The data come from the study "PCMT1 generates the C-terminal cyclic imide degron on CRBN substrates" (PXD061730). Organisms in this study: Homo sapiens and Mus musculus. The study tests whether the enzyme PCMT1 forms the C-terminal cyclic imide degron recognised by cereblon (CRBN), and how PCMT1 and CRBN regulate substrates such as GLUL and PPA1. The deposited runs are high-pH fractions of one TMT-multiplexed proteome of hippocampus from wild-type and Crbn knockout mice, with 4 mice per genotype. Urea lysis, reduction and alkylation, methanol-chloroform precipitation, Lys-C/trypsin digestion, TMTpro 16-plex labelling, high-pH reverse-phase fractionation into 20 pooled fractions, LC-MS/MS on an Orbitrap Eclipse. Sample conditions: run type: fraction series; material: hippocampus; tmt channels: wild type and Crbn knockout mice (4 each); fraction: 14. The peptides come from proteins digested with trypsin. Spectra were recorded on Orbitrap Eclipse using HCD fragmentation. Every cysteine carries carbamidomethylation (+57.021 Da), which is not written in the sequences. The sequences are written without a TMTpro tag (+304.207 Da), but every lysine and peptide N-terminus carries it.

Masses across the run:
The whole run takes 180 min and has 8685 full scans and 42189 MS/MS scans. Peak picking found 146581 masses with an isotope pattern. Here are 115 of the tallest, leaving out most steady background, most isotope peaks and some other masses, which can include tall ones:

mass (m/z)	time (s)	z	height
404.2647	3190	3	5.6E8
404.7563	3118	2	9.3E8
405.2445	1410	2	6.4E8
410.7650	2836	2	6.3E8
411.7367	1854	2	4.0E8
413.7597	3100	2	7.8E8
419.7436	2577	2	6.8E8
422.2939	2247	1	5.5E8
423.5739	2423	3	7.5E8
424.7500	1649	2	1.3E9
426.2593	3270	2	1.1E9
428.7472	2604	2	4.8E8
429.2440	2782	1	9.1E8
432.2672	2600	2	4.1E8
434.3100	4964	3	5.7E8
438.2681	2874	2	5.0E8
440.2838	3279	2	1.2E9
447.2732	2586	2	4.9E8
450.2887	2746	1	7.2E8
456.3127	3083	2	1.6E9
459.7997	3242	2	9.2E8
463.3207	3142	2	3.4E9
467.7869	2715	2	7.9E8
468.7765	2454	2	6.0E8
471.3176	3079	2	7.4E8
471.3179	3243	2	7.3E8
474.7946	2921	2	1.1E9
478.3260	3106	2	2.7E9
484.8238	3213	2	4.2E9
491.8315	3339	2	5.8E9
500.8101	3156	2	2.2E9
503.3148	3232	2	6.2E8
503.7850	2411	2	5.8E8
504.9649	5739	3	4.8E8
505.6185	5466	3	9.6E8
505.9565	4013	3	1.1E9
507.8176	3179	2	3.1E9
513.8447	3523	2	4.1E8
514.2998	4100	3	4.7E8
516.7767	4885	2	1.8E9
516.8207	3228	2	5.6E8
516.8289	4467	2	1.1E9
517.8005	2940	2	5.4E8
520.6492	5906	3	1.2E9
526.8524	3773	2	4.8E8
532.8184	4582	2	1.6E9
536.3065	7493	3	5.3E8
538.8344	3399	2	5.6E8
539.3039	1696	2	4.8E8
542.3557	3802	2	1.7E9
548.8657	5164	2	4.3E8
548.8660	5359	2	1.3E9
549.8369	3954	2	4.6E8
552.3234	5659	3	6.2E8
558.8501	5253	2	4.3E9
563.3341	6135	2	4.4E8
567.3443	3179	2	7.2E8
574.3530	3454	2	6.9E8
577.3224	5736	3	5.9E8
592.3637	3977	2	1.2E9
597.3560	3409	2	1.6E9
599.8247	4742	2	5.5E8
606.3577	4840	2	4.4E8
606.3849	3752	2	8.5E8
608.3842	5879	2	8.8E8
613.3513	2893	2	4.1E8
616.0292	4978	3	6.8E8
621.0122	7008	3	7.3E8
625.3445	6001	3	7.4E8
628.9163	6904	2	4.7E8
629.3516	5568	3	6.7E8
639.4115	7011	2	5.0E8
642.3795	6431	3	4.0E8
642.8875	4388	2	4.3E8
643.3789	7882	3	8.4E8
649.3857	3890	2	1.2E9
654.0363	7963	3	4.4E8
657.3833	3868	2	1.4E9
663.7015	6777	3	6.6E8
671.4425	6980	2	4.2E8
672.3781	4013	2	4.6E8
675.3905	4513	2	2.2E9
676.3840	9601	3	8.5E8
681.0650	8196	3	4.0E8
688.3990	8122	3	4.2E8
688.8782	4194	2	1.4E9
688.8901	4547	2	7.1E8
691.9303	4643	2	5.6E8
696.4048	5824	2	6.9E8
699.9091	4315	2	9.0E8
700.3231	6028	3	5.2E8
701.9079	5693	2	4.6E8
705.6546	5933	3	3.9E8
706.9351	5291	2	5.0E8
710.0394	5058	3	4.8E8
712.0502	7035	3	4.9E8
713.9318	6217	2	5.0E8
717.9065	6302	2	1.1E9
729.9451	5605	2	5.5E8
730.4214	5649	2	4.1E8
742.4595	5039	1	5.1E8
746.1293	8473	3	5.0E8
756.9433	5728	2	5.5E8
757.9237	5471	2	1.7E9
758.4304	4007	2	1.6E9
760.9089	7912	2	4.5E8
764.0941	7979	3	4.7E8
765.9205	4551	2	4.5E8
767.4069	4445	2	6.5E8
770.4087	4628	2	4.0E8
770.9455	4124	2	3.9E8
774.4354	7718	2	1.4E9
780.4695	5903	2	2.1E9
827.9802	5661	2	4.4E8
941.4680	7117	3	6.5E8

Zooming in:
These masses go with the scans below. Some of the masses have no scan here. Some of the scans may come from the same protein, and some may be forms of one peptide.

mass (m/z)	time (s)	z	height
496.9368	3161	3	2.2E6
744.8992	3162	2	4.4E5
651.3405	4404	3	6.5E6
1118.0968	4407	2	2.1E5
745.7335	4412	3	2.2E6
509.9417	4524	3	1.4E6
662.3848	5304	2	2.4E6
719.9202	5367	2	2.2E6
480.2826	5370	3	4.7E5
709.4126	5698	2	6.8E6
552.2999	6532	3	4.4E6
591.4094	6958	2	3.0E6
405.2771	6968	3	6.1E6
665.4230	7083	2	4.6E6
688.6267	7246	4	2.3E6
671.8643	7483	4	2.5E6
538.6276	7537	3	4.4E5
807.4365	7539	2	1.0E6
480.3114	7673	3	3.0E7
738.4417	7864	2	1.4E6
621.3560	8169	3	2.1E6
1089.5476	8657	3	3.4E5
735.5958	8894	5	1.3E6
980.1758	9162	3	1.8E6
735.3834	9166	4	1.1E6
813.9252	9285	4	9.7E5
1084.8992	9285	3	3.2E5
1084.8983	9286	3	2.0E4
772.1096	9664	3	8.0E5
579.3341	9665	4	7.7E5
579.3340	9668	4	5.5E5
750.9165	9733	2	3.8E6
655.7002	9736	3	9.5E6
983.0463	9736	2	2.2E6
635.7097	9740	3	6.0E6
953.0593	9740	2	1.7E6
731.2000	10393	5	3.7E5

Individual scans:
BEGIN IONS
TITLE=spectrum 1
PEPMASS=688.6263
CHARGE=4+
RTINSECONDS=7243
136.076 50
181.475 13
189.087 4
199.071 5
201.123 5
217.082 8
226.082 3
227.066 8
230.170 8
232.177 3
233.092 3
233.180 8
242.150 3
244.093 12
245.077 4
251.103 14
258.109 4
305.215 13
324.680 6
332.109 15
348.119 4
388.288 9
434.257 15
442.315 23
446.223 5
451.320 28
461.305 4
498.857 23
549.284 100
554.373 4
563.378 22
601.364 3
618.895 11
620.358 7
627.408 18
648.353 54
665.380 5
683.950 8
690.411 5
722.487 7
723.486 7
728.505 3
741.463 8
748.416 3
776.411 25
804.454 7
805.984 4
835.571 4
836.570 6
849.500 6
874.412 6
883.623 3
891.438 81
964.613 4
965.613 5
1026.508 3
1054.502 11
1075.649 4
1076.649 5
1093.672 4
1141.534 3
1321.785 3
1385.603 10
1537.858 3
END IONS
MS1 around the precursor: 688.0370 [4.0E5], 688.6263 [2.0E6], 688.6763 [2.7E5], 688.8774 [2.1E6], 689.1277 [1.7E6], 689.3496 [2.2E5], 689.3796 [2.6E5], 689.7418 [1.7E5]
Candidates, best first:
1) EDVQDYSEDLQEIKK: 0.99
Annotated peaks:
451.320  y(1)
883.623  y(2)
442.315  y(2)^2
498.857  y(3)^2
563.378  y(4)^2
627.408  y(5)^2
683.950  y(6)^2
741.463  y(7)^2
805.984  y(8)^2
849.500  y(9)^2
434.257  b(1)
549.284  b(2)
648.353  b(3)
776.411  b(4)
891.438  b(5)
1054.502  b(6)
1141.534  b(7)
1385.603  b(9)
554.373  y(4)-H2O^2
618.895  y(5)-NH3^2
874.412  b(5)-NH3
620.358  a(3)
748.416  a(4)
1026.508  a(6)
189.087  internal-SE-CO
199.071  internal-SE-H2O
217.082  internal-SE
227.066  internal-ED-H2O
233.092  internal-YS-H2O
242.150  internal-LQ
244.093  internal-QD
245.077  internal-ED
251.103  internal-YS
258.109  internal-QE
332.109  internal-SED
136.076  immonium Y
305.215  whole tag

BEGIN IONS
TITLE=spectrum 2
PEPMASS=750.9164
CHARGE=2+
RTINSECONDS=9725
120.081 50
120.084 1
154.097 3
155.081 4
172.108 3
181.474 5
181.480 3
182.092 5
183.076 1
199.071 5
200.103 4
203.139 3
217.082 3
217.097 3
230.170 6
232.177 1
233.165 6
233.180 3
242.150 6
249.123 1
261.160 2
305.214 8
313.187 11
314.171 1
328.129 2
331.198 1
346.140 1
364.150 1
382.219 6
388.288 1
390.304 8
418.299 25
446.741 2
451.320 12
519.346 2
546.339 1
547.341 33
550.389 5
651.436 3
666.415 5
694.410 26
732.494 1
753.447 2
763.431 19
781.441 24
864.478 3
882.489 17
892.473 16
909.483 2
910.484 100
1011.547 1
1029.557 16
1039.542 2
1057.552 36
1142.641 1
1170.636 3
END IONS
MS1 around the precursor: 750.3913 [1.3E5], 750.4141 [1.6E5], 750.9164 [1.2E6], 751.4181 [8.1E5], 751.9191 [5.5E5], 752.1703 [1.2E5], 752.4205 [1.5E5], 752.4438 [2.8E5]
Candidates, best first:
1) IEFSEFIQAL: 0.99
Annotated peaks:
203.139  y(2)
331.198  y(3)
418.299  b(1)
547.341  b(2)
694.410  b(3)
781.441  b(4)
910.484  b(5)
1057.552  b(6)
1170.636  b(7)
313.187  y(3)-H2O
314.171  y(3)-NH3
763.431  b(4)-H2O
892.473  b(5)-H2O
1039.542  b(6)-H2O
390.304  a(1)
519.346  a(2)
666.415  a(3)
753.447  a(4)
882.489  a(5)
1029.557  a(6)
1142.641  a(7)
172.108  internal-QA-CO
199.071  internal-SE-H2O
200.103  internal-QA
217.082  internal-SE
233.165  internal-FI-CO
242.150  internal-IQ
261.160  internal-FI
346.140  internal-EFS-H2O
364.150  internal-EFS
120.081  immonium F
305.214  whole tag

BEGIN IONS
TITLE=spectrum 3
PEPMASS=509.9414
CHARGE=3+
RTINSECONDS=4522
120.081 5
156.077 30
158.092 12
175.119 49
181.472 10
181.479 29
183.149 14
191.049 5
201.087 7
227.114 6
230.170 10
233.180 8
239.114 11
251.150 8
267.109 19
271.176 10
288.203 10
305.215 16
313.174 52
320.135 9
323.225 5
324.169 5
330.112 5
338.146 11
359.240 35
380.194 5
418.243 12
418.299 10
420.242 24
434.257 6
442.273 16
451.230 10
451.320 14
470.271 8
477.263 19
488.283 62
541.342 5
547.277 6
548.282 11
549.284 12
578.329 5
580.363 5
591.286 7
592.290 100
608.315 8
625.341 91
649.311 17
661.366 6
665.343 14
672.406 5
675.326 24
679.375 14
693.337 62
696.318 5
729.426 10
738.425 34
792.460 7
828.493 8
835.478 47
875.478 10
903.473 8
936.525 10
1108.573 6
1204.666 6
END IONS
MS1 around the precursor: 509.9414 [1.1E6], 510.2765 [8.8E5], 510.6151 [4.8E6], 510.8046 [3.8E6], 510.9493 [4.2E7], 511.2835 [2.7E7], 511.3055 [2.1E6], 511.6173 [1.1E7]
Candidates, best first:
1) DGDTPLHEALR: 0.99
Annotated peaks:
175.119  y(1)
288.203  y(2)
359.240  y(3)
488.283  y(4)
625.341  y(5)
313.174  y(5)^2
738.425  y(6)
835.478  y(7)
418.243  y(7)^2
936.525  y(8)
1108.573  y(10)
420.242  b(1)
477.263  b(2)
592.290  b(3)
693.337  b(4)
903.473  b(6)
158.092  y(1)-NH3
271.176  y(2)-NH3
470.271  y(4)-H2O
608.315  y(5)-NH3
675.326  b(4)-H2O
665.343  a(4)
875.478  a(6)
201.087  internal-EA
239.114  internal-HE-CO
251.150  internal-LH
267.109  internal-HE
320.135  internal-HEA-H2O
338.146  internal-HEA
380.194  internal-LHE
451.230  internal-LHEA
548.282  internal-PLHEA
661.366  internal-PLHEAL
305.215  whole tag

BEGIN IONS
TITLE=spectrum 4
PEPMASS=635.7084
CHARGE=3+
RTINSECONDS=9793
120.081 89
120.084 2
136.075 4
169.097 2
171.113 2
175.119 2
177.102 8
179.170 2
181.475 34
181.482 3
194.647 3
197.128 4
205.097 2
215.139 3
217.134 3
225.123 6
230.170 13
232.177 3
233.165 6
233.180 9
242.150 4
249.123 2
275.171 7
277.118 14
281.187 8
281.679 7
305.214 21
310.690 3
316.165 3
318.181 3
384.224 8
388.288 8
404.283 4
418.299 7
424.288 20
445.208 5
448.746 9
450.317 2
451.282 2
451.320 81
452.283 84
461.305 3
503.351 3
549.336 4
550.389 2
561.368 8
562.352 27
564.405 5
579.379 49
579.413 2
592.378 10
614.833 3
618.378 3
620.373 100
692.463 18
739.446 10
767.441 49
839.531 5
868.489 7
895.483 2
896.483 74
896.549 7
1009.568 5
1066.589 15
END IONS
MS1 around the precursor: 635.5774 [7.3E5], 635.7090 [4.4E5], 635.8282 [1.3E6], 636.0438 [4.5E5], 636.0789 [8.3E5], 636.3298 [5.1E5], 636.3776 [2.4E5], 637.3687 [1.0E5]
Candidates, best first:
1) FPAFELGFLQK: 0.99
Annotated peaks:
451.320  y(1)
579.379  y(2)
692.463  y(3)
839.531  y(4)
896.549  y(5)
452.283  b(1)
549.336  b(2)
620.373  b(3)
767.441  b(4)
896.483  b(5)
1009.568  b(6)
1066.589  b(7)
561.368  y(2)-H2O
562.352  y(2)-NH3
281.679  y(2)-NH3^2
424.288  a(1)
592.378  a(3)
739.446  a(4)
868.489  a(5)
169.097  internal-PA
171.113  internal-LG
177.102  internal-GF-CO
205.097  internal-GF
242.150  internal-LQ
249.123  internal-FE-CO
277.118  internal-FE
316.165  internal-PAF
318.181  internal-LGF
445.208  internal-PAFE
120.081  immonium F
305.214  whole tag

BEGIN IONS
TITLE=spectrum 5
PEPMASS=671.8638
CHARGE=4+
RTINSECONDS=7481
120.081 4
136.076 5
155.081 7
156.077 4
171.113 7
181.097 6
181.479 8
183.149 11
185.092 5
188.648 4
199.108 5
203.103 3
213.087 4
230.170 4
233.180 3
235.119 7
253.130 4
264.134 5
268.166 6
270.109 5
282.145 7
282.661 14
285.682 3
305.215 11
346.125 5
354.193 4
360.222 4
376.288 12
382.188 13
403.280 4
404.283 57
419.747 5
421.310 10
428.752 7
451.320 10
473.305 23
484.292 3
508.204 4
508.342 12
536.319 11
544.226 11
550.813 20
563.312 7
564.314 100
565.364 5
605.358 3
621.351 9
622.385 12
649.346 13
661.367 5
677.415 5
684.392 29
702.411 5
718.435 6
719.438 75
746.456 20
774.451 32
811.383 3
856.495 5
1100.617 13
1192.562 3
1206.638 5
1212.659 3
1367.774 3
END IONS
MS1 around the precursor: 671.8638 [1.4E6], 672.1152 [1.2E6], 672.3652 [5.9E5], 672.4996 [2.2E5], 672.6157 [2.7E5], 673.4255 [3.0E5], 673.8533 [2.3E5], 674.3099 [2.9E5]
Candidates, best first:
1) VCPLPTTEDPGLPFHPNGK: 0.99
Annotated peaks:
451.320  y(1)
508.342  y(2)
622.385  y(3)
719.438  y(4)
360.222  y(4)^2
856.495  y(5)
428.752  y(5)^2
1100.617  y(7)
550.813  y(7)^2
1367.774  y(10)
684.392  y(10)^2
404.283  b(1)
564.314  b(2)
661.367  b(3)
774.451  b(4)
605.358  y(3)-NH3
702.411  y(4)-NH3
376.288  a(1)
536.319  a(2)
746.456  a(4)
155.081  internal-PG
171.113  internal-GL
181.097  internal-PT-H2O
185.092  internal-DP-CO
199.108  internal-PT
203.103  internal-TT
213.087  internal-DP
235.119  internal-HP
268.166  internal-PGL
270.109  internal-DPG
346.125  internal-TED
382.188  internal-PFH
544.226  internal-PTTED
649.346  internal-PGLPFH
120.081  immonium F
305.215  whole tag

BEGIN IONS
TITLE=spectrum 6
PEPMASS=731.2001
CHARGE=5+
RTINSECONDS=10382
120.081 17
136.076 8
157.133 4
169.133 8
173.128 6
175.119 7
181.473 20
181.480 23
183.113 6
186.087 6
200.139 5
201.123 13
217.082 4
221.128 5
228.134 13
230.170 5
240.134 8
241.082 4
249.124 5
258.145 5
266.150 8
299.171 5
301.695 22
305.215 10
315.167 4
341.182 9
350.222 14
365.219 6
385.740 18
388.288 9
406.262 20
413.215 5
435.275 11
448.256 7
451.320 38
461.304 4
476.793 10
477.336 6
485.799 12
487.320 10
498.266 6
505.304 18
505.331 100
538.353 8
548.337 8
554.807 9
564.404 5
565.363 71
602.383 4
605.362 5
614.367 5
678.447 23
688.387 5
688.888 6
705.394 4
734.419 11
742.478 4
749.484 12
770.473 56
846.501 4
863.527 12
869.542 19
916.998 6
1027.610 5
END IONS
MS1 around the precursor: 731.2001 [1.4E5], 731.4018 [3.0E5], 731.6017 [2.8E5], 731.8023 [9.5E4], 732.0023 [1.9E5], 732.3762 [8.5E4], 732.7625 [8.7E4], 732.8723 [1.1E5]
Candidates, best first:
1) TVPPAVTGVTFLSGGQSEEEASINLNAINK: 0.90
Annotated peaks:
451.320  y(1)
565.363  y(2)
678.447  y(3)
749.484  y(4)
863.527  y(5)
406.262  b(1)
505.331  b(2)
602.383  b(3)
770.473  b(5)
869.542  b(6)
1027.610  b(8)
548.337  y(2)-NH3
846.501  y(5)-NH3
487.320  b(2)-H2O
477.336  a(2)
742.478  a(5)
173.128  internal-VT-CO
183.113  internal-VT-H2O
186.087  internal-GQ
200.139  internal-IN-CO
201.123  internal-VT
217.082  internal-SE
221.128  internal-TF-CO
228.134  internal-IN
240.134  internal-VTG-H2O
249.124  internal-TF
258.145  internal-VTG
266.150  internal-PPA
299.171  internal-LNA
315.167  internal-SIN
365.219  internal-VPPA
413.215  internal-NLNA
120.081  immonium F
305.215  whole tag

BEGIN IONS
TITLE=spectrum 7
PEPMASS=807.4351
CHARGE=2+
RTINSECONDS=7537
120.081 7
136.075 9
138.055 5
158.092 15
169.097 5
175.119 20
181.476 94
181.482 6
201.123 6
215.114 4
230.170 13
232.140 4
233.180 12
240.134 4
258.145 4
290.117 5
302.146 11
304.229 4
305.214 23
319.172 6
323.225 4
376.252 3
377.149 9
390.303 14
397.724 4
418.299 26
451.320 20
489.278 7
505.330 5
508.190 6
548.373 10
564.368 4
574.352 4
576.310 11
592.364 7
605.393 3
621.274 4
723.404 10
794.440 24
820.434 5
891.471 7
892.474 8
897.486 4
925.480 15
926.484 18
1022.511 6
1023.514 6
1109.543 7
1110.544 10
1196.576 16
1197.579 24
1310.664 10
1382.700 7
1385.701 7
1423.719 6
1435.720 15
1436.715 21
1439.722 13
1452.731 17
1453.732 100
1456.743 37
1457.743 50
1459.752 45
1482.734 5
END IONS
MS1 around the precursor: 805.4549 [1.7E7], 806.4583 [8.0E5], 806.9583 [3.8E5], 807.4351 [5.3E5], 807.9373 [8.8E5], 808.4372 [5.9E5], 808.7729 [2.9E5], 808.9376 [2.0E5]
Candidates, best first:
1) LSSMAMISGLSGR: 0.99
Annotated peaks:
175.119  y(1)
232.140  y(2)
319.172  y(3)
489.278  y(5)
576.310  y(6)
820.434  y(8)
891.471  y(9)
1022.511  y(10)
1109.543  y(11)
1196.576  y(12)
418.299  b(1)
505.330  b(2)
592.364  b(3)
723.404  b(4)
794.440  b(5)
925.480  b(6)
158.092  y(1)-NH3
215.114  y(2)-NH3
302.146  y(3)-NH3
574.352  b(3)-H2O
390.303  a(1)
564.368  a(3)
897.486  a(6)
240.134  internal-ISG-H2O
258.145  internal-ISG
290.117  internal-SMA
377.149  internal-SSMA
305.214  whole tag
892.474  y(9) 13C
926.484  b(6) 13C
1023.514  y(10) 13C

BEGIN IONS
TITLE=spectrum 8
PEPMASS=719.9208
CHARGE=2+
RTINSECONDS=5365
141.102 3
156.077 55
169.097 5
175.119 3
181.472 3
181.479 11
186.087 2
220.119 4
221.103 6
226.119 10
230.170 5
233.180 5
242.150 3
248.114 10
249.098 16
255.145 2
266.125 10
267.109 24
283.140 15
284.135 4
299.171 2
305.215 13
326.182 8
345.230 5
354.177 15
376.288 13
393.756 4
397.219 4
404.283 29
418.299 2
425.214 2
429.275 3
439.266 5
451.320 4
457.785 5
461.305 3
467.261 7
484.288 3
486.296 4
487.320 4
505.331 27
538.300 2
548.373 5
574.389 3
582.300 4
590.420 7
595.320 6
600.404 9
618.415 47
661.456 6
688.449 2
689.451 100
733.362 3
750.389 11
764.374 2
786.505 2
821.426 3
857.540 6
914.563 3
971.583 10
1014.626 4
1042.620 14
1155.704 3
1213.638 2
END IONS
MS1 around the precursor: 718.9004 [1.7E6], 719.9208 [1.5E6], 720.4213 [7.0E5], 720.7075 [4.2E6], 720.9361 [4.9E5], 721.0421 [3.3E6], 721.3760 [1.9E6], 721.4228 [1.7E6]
Candidates, best first:
1) VTLAPAGGALQH: 0.99
Annotated peaks:
156.077  y(1)
284.135  y(2)
397.219  y(3)
582.300  y(6)
750.389  y(8)
821.426  y(9)
404.283  b(1)
505.331  b(2)
618.415  b(3)
689.451  b(4)
786.505  b(5)
857.540  b(6)
914.563  b(7)
971.583  b(8)
1042.620  b(9)
1155.704  b(10)
266.125  y(2)-H2O
267.109  y(2)-NH3
283.140  y(6)-NH3^2
733.362  y(8)-NH3
487.320  b(2)-H2O
600.404  b(3)-H2O
376.288  a(1)
590.420  a(3)
661.456  a(4)
1014.626  a(9)
141.102  internal-AP-CO
169.097  internal-AP
186.087  internal-AGG
226.119  internal-PAG
242.150  internal-LQ
299.171  internal-GGAL
354.177  internal-PAGGA
467.261  internal-PAGGAL
305.215  whole tag

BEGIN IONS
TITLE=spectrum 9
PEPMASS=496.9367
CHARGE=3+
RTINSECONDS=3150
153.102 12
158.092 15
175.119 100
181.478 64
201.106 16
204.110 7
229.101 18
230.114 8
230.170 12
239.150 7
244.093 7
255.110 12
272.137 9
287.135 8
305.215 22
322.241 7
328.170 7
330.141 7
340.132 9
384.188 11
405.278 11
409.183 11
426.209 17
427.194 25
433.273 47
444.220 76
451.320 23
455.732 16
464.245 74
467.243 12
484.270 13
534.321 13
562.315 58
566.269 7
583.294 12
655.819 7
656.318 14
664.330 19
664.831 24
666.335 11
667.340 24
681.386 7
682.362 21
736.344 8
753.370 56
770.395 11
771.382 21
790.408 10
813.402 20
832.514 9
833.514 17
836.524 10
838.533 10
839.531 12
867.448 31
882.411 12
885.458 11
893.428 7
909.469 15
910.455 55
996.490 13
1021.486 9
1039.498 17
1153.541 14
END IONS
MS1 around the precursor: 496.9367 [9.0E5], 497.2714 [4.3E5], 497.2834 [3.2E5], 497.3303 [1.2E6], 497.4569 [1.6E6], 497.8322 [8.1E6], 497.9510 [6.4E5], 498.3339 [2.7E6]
Candidates, best first:
1) QEPMVRPGDR: 0.95
Annotated peaks:
175.119  y(1)
444.220  y(4)
464.245  y(8)^2
433.273  b(1)
562.315  b(2)
790.408  b(4)
158.092  y(1)-NH3
272.137  y(2)-H2O
330.141  y(3)-NH3
426.209  y(4)-H2O
427.194  y(4)-NH3
583.294  y(5)-NH3
681.386  y(6)-H2O
682.362  y(6)-NH3
813.402  y(7)-NH3
909.469  y(8)-H2O
910.455  y(8)-NH3
455.732  y(8)-NH3^2
1039.498  y(9)-NH3
405.278  a(1)
534.321  a(2)
201.106  internal-PM-CO
229.101  internal-PM
328.170  internal-PMV
484.270  internal-PMVR
305.215  whole tag

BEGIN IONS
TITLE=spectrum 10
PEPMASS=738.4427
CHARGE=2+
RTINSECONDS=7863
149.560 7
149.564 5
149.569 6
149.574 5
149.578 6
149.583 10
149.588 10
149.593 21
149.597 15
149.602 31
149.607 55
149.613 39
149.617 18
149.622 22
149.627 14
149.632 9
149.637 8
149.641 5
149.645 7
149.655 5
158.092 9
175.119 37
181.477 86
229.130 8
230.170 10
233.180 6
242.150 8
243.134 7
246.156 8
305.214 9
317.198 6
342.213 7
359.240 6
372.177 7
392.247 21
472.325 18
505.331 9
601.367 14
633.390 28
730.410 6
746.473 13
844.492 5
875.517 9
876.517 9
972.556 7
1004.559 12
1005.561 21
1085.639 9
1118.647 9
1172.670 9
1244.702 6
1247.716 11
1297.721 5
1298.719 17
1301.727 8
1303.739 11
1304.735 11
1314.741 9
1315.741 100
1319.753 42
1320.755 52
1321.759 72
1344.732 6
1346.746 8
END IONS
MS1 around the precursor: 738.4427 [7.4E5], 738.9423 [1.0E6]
Candidates, best first:
1) SLQLEELLAR: 0.99
Annotated peaks:
175.119  y(1)
246.156  y(2)
359.240  y(3)
472.325  y(4)
601.367  y(5)
730.410  y(6)
392.247  b(1)
505.331  b(2)
633.390  b(3)
746.473  b(4)
875.517  b(5)
1004.559  b(6)
158.092  y(1)-NH3
229.130  y(2)-NH3
342.213  y(3)-NH3
305.214  whole tag
876.517  b(5) 13C

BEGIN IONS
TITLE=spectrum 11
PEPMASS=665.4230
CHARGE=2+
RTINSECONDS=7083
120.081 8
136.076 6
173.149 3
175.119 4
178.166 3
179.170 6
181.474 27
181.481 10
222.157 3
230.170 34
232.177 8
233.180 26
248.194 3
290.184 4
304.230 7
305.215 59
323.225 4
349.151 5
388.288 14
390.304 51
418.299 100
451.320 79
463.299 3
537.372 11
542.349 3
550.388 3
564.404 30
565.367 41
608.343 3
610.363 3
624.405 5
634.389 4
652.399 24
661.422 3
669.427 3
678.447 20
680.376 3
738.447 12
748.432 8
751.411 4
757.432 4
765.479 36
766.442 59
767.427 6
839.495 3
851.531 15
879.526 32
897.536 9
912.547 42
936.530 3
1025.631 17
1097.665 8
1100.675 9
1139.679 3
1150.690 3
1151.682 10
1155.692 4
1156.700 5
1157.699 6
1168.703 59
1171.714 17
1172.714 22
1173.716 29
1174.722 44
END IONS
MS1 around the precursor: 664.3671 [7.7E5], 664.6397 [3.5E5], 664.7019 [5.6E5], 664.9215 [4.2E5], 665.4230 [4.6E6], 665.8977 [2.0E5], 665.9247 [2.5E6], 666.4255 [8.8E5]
Candidates, best first:
1) IAYLGGK: 0.55
Annotated peaks:
451.320  y(1)
565.367  y(3)
678.447  y(4)
912.547  y(6)
418.299  b(1)
652.399  b(3)
765.479  b(4)
879.526  b(6)
661.422  y(4)-NH3
634.389  b(3)-H2O
390.304  a(1)
624.405  a(3)
851.531  a(6)
136.076  immonium Y
305.215  whole tag

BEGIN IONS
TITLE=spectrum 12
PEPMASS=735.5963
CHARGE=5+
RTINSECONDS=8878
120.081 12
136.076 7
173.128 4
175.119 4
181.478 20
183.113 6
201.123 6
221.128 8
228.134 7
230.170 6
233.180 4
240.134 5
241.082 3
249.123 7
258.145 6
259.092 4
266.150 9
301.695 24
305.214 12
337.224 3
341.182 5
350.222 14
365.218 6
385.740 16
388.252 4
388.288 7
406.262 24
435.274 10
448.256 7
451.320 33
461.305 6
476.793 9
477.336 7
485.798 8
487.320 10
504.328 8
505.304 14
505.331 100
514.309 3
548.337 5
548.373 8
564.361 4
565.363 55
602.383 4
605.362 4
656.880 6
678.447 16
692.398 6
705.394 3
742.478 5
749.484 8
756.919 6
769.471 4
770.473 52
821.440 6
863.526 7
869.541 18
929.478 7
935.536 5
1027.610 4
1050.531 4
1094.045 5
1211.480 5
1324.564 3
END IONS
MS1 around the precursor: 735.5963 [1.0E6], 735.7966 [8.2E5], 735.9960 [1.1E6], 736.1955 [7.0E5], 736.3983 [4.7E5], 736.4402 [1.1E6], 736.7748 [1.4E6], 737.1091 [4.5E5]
Candidates, best first: not identified

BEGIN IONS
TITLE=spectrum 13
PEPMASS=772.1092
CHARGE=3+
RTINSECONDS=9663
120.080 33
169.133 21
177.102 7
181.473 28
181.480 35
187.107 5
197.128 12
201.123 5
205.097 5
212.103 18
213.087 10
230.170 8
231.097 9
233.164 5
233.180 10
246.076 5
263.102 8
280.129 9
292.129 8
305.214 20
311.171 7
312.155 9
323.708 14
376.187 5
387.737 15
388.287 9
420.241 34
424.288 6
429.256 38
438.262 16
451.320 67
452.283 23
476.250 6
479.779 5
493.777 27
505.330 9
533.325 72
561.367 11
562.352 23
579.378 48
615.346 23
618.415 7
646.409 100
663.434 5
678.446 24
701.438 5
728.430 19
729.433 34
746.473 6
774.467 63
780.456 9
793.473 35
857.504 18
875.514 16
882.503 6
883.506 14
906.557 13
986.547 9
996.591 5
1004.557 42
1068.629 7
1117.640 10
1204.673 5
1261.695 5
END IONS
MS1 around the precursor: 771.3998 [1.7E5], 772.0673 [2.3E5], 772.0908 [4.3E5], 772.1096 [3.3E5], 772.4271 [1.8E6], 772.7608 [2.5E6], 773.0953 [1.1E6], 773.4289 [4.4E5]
Candidates, best first:
1) DLLQTELSGFLDVQK: 0.99
Annotated peaks:
451.320  y(1)
579.378  y(2)
678.446  y(3)
793.473  y(4)
906.557  y(5)
420.241  b(1)
533.325  b(2)
646.409  b(3)
774.467  b(4)
875.514  b(5)
1004.557  b(6)
1117.640  b(7)
1204.673  b(8)
1261.695  b(9)
561.367  y(2)-H2O
562.352  y(2)-NH3
882.503  y(13)-H2O^2
857.504  b(5)-H2O
986.547  b(6)-H2O
505.330  a(2)
618.415  a(3)
746.473  a(4)
177.102  internal-GF-CO
201.123  internal-LS
205.097  internal-GF
213.087  internal-TE-H2O
231.097  internal-TE
292.129  internal-SGF
376.187  internal-FLD
120.080  immonium F
305.214  whole tag

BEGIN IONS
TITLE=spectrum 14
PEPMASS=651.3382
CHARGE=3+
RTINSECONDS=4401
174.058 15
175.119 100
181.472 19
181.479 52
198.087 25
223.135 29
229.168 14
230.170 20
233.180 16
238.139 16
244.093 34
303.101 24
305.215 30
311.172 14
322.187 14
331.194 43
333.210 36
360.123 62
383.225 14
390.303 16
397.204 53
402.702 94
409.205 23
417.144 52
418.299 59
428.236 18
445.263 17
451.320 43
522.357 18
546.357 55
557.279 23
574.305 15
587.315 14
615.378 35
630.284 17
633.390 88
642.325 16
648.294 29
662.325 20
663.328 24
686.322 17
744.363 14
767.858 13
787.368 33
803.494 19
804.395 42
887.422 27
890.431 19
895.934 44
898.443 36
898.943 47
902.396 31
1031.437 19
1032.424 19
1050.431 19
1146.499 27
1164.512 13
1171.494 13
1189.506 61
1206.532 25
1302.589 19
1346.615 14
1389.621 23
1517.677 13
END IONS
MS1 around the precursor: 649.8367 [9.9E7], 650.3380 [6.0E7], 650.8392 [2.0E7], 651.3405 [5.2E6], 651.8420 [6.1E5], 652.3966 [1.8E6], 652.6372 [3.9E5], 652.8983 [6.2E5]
Candidates, best first:
1) LQSIGTEN[+0.9840]TEENRR: 0.99
Annotated peaks:
175.119  y(1)
445.263  y(3)
223.135  y(3)^2
574.305  y(4)
804.395  y(6)
402.702  y(6)^2
1206.532  y(10)
767.858  y(13)^2
418.299  b(1)
546.357  b(2)
633.390  b(3)
803.494  b(5)
428.236  y(3)-NH3
557.279  y(4)-NH3
686.322  y(5)-NH3
787.368  y(6)-NH3
902.396  y(7)-NH3
1031.437  y(8)-NH3
1189.506  y(10)-NH3
1302.589  y(11)-NH3
1389.621  y(12)-NH3
1517.677  y(13)-NH3
615.378  b(3)-H2O
390.303  a(1)
244.093  internal-EN
305.215  whole tag

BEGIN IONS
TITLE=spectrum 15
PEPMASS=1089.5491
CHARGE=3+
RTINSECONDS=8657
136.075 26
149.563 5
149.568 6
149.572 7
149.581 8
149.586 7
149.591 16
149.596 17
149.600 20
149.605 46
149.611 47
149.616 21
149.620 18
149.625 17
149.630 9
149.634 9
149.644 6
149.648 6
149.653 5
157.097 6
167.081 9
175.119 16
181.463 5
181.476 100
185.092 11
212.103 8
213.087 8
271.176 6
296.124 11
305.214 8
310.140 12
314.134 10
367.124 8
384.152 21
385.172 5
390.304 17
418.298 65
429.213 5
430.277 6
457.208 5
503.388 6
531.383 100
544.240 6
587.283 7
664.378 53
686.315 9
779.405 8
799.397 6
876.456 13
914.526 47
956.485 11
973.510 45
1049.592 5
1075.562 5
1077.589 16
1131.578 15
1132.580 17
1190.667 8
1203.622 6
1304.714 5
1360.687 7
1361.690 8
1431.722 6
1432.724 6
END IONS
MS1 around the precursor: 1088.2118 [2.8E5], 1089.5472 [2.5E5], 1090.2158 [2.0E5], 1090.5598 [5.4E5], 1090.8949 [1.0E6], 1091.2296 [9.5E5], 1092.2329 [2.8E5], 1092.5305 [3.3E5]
Candidates, best first:
1) LLPNGDYLNMSPSEAGTAGTPPDFSAALR: 0.99
Annotated peaks:
175.119  y(1)
430.277  y(4)
664.378  y(6)
779.405  y(7)
876.456  y(8)
973.510  y(9)
1131.578  y(11)
1360.687  y(14)
1431.722  y(15)
418.298  b(1)
531.383  b(2)
914.526  b(6)
1077.589  b(7)
1190.667  b(8)
1304.714  b(9)
271.176  y(2)-NH3
956.485  y(9)-NH3
390.304  a(1)
503.388  a(2)
1049.592  a(7)
157.097  internal-SP-CO
167.081  internal-SP-H2O
185.092  internal-SP
212.103  internal-PN
213.087  internal-PD
296.124  internal-PSE-H2O
310.140  internal-PPD
314.134  internal-PSE
384.152  internal-PNGD
385.172  internal-PSEA
457.208  internal-PPDF
544.240  internal-PPDFS
136.075  immonium Y
305.214  whole tag
1132.580  y(11) 13C
1361.690  y(14) 13C
1432.724  y(15) 13C

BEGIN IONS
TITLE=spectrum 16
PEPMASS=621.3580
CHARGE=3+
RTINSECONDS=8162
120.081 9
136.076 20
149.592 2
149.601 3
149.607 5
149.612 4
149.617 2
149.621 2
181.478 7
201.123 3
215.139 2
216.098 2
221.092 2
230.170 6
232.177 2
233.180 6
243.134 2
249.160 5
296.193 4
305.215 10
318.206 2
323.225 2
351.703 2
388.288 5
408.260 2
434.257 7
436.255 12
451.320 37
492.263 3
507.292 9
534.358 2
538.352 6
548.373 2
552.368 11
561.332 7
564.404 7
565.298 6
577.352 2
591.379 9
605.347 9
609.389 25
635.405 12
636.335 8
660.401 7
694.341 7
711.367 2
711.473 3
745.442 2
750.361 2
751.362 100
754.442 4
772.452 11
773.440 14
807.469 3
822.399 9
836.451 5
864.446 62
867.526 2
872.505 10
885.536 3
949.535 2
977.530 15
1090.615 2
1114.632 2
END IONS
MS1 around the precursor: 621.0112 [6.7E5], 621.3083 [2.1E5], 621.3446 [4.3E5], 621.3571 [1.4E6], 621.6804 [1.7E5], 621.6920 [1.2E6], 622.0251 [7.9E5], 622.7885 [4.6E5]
Candidates, best first:
1) MAEDLILYGTK: 0.99
Annotated peaks:
451.320  y(1)
552.368  y(2)
609.389  y(3)
772.452  y(4)
885.536  y(5)
436.255  b(1)
507.292  b(2)
636.335  b(3)
751.362  b(4)
864.446  b(5)
977.530  b(6)
1090.615  b(7)
534.358  y(2)-H2O
591.379  y(3)-H2O
296.193  y(3)-H2O^2
754.442  y(4)-H2O
867.526  y(5)-H2O
408.260  a(1)
836.451  a(5)
949.535  a(6)
221.092  internal-YG
136.076  immonium Y
305.215  whole tag

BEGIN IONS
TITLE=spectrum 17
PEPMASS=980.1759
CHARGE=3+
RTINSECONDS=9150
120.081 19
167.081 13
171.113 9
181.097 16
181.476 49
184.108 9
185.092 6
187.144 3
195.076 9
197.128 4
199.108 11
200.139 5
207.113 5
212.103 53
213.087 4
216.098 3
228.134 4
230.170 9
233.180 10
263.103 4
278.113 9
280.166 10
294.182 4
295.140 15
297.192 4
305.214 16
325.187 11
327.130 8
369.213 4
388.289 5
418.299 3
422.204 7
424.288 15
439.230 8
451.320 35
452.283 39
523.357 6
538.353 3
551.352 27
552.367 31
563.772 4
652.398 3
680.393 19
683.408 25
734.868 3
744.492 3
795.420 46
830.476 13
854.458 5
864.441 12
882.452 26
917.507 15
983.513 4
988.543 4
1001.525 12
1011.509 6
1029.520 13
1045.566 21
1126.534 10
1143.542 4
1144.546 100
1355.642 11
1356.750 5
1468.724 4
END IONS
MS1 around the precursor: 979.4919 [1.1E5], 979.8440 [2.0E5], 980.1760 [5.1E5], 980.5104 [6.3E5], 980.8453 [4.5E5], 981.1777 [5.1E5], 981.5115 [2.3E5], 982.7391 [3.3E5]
Candidates, best first:
1) FVEDSFDPNINPTIGASFMTK: 0.99
Annotated peaks:
451.320  y(1)
552.367  y(2)
683.408  y(3)
830.476  y(4)
917.507  y(5)
988.543  y(6)
1045.566  y(7)
1356.750  y(10)
452.283  b(1)
551.352  b(2)
680.393  b(3)
795.420  b(4)
882.452  b(5)
1029.520  b(6)
1144.546  b(7)
1355.642  b(9)
1468.724  b(10)
864.441  b(5)-H2O
1011.509  b(6)-H2O
1126.534  b(7)-H2O
424.288  a(1)
523.357  a(2)
652.398  a(3)
854.458  a(5)
1001.525  a(6)
171.113  internal-IG
181.097  internal-PT-H2O
184.108  internal-PN-CO
185.092  internal-DP-CO
199.108  internal-PT
200.139  internal-NI-CO
212.103  internal-PN
213.087  internal-DP
216.098  internal-GAS
228.134  internal-NI
263.103  internal-FD
325.187  internal-PNI
327.130  internal-DPN
369.213  internal-PTIG
439.230  internal-PNIN
120.081  immonium F
305.214  whole tag

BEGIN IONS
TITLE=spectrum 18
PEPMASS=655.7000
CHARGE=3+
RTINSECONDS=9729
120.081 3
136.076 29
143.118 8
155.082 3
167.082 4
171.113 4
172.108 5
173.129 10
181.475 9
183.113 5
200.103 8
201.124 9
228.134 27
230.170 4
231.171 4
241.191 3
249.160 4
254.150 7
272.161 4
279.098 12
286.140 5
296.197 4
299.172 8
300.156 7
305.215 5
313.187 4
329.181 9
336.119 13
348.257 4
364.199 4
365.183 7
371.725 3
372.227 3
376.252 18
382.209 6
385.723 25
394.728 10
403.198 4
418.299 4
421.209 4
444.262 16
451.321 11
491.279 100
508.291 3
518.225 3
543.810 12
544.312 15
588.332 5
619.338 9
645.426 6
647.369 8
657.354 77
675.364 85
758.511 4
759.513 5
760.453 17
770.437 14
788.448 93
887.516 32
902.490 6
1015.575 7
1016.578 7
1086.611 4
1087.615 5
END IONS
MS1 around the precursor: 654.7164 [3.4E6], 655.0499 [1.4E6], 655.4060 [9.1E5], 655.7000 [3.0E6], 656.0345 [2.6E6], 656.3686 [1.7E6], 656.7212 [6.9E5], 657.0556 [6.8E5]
Candidates, best first:
1) ADPSIVQALSLYDGLV: 0.99
Annotated peaks:
231.171  y(2)
376.252  b(1)
491.279  b(2)
588.332  b(3)
675.364  b(4)
788.448  b(5)
887.516  b(6)
1015.575  b(7)
1086.611  b(8)
657.354  b(4)-H2O
770.437  b(5)-H2O
348.257  a(1)
647.369  a(4)
760.453  a(5)
143.118  internal-GL-CO
171.113  internal-GL
172.108  internal-QA-CO
173.129  internal-SI-CO
183.113  internal-SI-H2O
200.103  internal-QA
201.124  internal-SI
228.134  internal-VQ
254.150  internal-ALS-H2O
272.161  internal-ALS
279.098  internal-YD
286.140  internal-DGL
299.172  internal-VQA
313.187  internal-QAL
336.119  internal-YDG
136.076  immonium Y
305.215  whole tag
1016.578  b(7) 13C
1087.615  b(8) 13C

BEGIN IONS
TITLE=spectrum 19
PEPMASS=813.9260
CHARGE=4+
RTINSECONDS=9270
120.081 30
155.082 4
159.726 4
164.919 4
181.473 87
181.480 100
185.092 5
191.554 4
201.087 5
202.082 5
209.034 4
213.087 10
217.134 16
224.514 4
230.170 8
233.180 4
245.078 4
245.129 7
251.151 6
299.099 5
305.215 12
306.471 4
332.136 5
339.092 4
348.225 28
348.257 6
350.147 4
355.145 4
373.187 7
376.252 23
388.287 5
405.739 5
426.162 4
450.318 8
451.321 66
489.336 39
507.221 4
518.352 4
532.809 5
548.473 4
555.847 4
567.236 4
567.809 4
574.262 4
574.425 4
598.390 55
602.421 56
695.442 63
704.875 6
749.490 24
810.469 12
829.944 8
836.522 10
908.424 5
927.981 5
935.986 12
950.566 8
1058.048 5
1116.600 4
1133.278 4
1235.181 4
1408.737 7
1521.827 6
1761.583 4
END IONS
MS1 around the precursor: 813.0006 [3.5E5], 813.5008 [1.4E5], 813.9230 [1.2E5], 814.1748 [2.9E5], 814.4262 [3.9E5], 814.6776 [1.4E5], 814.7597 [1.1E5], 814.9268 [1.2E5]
Candidates, best first:
1) ALLFSNNSQELHPDPFQAEDPFK: 0.99
Annotated peaks:
451.321  y(1)
598.390  y(2)
695.442  y(3)
348.225  y(3)^2
810.469  y(4)
405.739  y(4)^2
376.252  b(1)
489.336  b(2)
602.421  b(3)
749.490  b(4)
836.522  b(5)
950.566  b(6)
1408.737  b(10)
1521.827  b(11)
829.944  b(12)^2
935.986  b(14)^2
1058.048  b(16)^2
348.257  a(1)
574.425  a(3)
185.092  internal-PD-CO
201.087  internal-AE
202.082  internal-SN
213.087  internal-PD
217.134  internal-PF-CO
245.078  internal-ED
245.129  internal-PF
251.151  internal-LH
350.147  internal-HPD
373.187  internal-PFQ
120.081  immonium F
305.215  whole tag

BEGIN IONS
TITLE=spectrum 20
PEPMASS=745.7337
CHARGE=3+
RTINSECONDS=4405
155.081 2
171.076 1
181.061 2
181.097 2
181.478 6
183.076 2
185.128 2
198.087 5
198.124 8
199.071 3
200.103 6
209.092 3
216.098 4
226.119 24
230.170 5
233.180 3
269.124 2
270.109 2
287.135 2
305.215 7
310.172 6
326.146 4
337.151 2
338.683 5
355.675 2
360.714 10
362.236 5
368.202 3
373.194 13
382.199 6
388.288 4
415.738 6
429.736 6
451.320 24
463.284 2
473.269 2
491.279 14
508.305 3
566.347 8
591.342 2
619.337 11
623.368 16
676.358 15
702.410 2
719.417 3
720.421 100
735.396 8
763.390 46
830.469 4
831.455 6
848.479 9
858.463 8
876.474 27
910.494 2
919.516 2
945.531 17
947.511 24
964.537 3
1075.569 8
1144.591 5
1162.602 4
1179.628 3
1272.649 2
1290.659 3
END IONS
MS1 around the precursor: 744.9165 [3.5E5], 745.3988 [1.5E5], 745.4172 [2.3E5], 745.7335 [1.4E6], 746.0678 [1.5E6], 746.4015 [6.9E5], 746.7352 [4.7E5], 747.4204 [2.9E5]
Candidates, best first:
1) GEQGSLAQSQPQPGDK: 0.99
Annotated peaks:
451.320  y(1)
566.347  y(2)
623.368  y(3)
720.421  y(4)
360.714  y(4)^2
848.479  y(5)
945.531  y(6)
473.269  y(6)^2
362.236  b(1)
491.279  b(2)
619.337  b(3)
676.358  b(4)
763.390  b(5)
876.474  b(6)
947.511  b(7)
1075.569  b(8)
1162.602  b(9)
1290.659  b(10)
702.410  y(4)-H2O
830.469  y(5)-H2O
831.455  y(5)-NH3
415.738  y(5)-H2O^2
858.463  b(6)-H2O
1144.591  b(9)-H2O
1272.649  b(10)-H2O
463.284  a(2)
591.342  a(3)
735.396  a(5)
919.516  a(7)
155.081  internal-PG
185.128  internal-LA
198.087  internal-QS-H2O
198.124  internal-QP-CO
200.103  internal-AQ
216.098  internal-QS
226.119  internal-QP
269.124  internal-AQS-H2O
270.109  internal-PGD
287.135  internal-AQS
305.215  whole tag

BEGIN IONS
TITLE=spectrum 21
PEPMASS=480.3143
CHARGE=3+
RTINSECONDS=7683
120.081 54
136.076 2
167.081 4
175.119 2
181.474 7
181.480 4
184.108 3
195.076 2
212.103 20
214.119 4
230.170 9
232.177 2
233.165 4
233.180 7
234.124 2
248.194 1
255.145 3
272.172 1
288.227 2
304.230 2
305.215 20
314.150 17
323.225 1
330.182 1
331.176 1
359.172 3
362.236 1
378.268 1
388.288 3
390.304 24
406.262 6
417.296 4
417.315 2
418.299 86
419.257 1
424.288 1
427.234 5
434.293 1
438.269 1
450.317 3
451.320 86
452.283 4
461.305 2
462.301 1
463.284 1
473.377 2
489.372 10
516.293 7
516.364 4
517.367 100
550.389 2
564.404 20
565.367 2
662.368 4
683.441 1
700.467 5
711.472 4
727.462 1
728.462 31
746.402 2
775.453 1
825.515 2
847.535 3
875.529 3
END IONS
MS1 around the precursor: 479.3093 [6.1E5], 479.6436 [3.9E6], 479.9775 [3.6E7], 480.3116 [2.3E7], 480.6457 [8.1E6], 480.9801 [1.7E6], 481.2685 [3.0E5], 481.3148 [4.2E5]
Candidates, best first:
1) IVPNFIK: 0.99
Annotated peaks:
451.320  y(1)
564.404  y(2)
711.472  y(3)
825.515  y(4)
418.299  b(1)
517.367  b(2)
728.462  b(4)
875.529  b(5)
434.293  y(1)-NH3
390.304  a(1)
489.372  a(2)
700.467  a(4)
847.535  a(5)
184.108  internal-PN-CO
212.103  internal-PN
359.172  internal-PNF
120.081  immonium F
305.215  whole tag

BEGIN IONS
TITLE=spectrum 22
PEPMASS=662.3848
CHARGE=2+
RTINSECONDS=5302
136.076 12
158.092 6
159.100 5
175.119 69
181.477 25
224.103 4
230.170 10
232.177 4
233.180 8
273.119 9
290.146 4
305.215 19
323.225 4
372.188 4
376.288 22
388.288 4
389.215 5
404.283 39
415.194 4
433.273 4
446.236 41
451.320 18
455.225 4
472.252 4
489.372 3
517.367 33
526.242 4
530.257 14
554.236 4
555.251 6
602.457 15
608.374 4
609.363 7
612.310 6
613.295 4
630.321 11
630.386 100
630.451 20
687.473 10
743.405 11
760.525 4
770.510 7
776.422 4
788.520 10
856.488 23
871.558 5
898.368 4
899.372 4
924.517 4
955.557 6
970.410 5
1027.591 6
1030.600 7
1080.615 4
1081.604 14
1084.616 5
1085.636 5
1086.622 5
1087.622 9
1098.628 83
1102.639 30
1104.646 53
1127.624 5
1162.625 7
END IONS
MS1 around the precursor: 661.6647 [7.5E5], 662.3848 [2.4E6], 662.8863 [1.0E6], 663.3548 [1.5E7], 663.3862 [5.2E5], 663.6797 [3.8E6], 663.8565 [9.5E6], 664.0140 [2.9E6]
Candidates, best first:
1) VLIGTM[+15.9949]VDR: 0.99
Annotated peaks:
175.119  y(1)
290.146  y(2)
389.215  y(3)
404.283  b(1)
517.367  b(2)
630.451  b(3)
687.473  b(4)
788.520  b(5)
158.092  y(1)-NH3
273.119  y(2)-NH3
372.188  y(3)-NH3
472.252  y(4)-CH4SO
630.321  y(6)-CH4SO
743.405  y(7)-CH4SO
856.488  y(8)-CH4SO
770.510  b(5)-H2O
871.558  b(6)-CH4SO
376.288  a(1)
489.372  a(2)
602.457  a(3)
760.525  a(5)
630.386  parent-CH4SO^2
305.215  whole tag

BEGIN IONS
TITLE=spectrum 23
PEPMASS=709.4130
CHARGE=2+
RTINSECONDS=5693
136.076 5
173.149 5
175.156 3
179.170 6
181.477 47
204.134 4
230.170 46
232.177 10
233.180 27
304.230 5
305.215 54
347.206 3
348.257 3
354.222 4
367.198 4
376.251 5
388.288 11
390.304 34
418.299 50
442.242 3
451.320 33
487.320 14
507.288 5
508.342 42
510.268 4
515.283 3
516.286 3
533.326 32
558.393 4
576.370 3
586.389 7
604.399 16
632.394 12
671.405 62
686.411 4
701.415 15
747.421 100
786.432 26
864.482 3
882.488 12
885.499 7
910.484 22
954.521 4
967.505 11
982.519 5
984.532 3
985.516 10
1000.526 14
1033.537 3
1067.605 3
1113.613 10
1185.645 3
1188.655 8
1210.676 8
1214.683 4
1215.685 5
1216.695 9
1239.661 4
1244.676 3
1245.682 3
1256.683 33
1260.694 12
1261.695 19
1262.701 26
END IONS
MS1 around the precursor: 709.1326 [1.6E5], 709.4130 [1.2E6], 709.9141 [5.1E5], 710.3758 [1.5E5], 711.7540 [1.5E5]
Candidates, best first:
1) LDVSTM[+15.9949]K: 0.45
Annotated peaks:
451.320  y(1)
786.432  y(4)
885.499  y(5)
1000.526  y(6)
418.299  b(1)
533.326  b(2)
632.394  b(3)
967.505  b(6)
982.519  y(6)-H2O
701.415  b(4)-H2O
390.304  a(1)
604.399  a(3)
305.215  whole tag

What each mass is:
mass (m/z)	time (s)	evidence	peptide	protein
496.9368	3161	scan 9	QEPMVRPGDR	DIP2C
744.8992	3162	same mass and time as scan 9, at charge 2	QEPMVRPGDR	DIP2C
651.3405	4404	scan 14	LQSIGTEN[+0.9840]TEENRR	Aldoa
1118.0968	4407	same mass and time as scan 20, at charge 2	GEQGSLAQSQPQPGDK	Irs2
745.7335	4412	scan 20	GEQGSLAQSQPQPGDK	Irs2
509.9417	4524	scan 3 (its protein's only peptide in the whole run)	DGDTPLHEALR	Mib1 (rests on one peptide)
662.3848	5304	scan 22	VLIGTM[+15.9949]VDR	Asl
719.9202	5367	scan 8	VTLAPAGGALQH	Irs2
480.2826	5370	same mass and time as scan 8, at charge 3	VTLAPAGGALQH	Irs2
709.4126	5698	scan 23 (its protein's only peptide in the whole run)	LDVSTM[+15.9949]K (only a guess)	Cmah, if the peptide is right (rests on one peptide)
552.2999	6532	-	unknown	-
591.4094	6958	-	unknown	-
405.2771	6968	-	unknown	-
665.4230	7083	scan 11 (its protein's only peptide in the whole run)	IAYLGGK (uncertain)	Dio2, if the peptide is right (rests on one peptide)
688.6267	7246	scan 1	EDVQDYSEDLQEIKK	Letm1
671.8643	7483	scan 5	VCPLPTTEDPGLPFHPNGK	Lancl2
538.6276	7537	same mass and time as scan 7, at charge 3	LSSMAMISGLSGR	Mylk
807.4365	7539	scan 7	LSSMAMISGLSGR	Mylk
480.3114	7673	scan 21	IVPNFIK	Lancl2
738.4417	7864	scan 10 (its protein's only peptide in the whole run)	SLQLEELLAR	Nalcn (rests on one peptide)
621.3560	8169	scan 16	MAEDLILYGTK	Asl
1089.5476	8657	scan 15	LLPNGDYLNMSPSEAGTAGTPPDFSAALR	Irs2
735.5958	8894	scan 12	unknown	-
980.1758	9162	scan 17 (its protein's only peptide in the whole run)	FVEDSFDPNINPTIGASFMTK	Rab22a (rests on one peptide)
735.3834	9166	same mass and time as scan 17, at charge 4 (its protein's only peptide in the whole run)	FVEDSFDPNINPTIGASFMTK	Rab22a (rests on one peptide)
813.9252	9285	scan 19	ALLFSNNSQELHPDPFQAEDPFK	Eps15l1
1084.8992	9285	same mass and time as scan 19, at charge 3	ALLFSNNSQELHPDPFQAEDPFK	Eps15l1
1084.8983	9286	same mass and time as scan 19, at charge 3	ALLFSNNSQELHPDPFQAEDPFK	Eps15l1
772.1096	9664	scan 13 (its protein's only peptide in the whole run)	DLLQTELSGFLDVQK	S100a1 (rests on one peptide)
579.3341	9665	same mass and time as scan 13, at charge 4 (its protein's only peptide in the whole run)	DLLQTELSGFLDVQK	S100a1 (rests on one peptide)
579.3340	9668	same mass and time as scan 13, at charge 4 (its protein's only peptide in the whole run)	DLLQTELSGFLDVQK	S100a1 (rests on one peptide)
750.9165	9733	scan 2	IEFSEFIQAL	Ncs1
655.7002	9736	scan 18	ADPSIVQALSLYDGLV	Ncs1
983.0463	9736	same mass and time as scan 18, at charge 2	ADPSIVQALSLYDGLV	Ncs1
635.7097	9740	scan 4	FPAFELGFLQK	Lancl2
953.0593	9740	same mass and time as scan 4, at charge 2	FPAFELGFLQK	Lancl2
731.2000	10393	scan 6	TVPPAVTGVTFLSGGQSEEEASINLNAINK	Aldoa

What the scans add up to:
- Scans 2 and 18: 2 peptides of Neuronal calcium sensor 1 (Ncs1, Q8BNY6). These scans cover residues 80-89 and 175-190 of its 190 residues.
- Scans 4, 5 and 21: 3 peptides of LanC-like protein 2 (Lancl2, Q9JJK2). These scans cover residues 50-75 and 439-449 of its 450 residues.
- Scans 6 and 14: 2 peptides of Fructose-bisphosphate aldolase A (Aldoa, P05064). These scans cover residues 44-57 and 260-289 of its 364 residues.
- Scans 8, 15 and 20: 3 peptides of Insulin receptor substrate 2 (Irs2, P81122). These scans cover residues 413-424, 752-780 and 1249-1264 of its 1321 residues.
- Scans 16 and 22: 2 peptides of Argininosuccinate lyase (Asl, Q91YI0). These scans cover residues 138-146 and 256-266 of its 464 residues.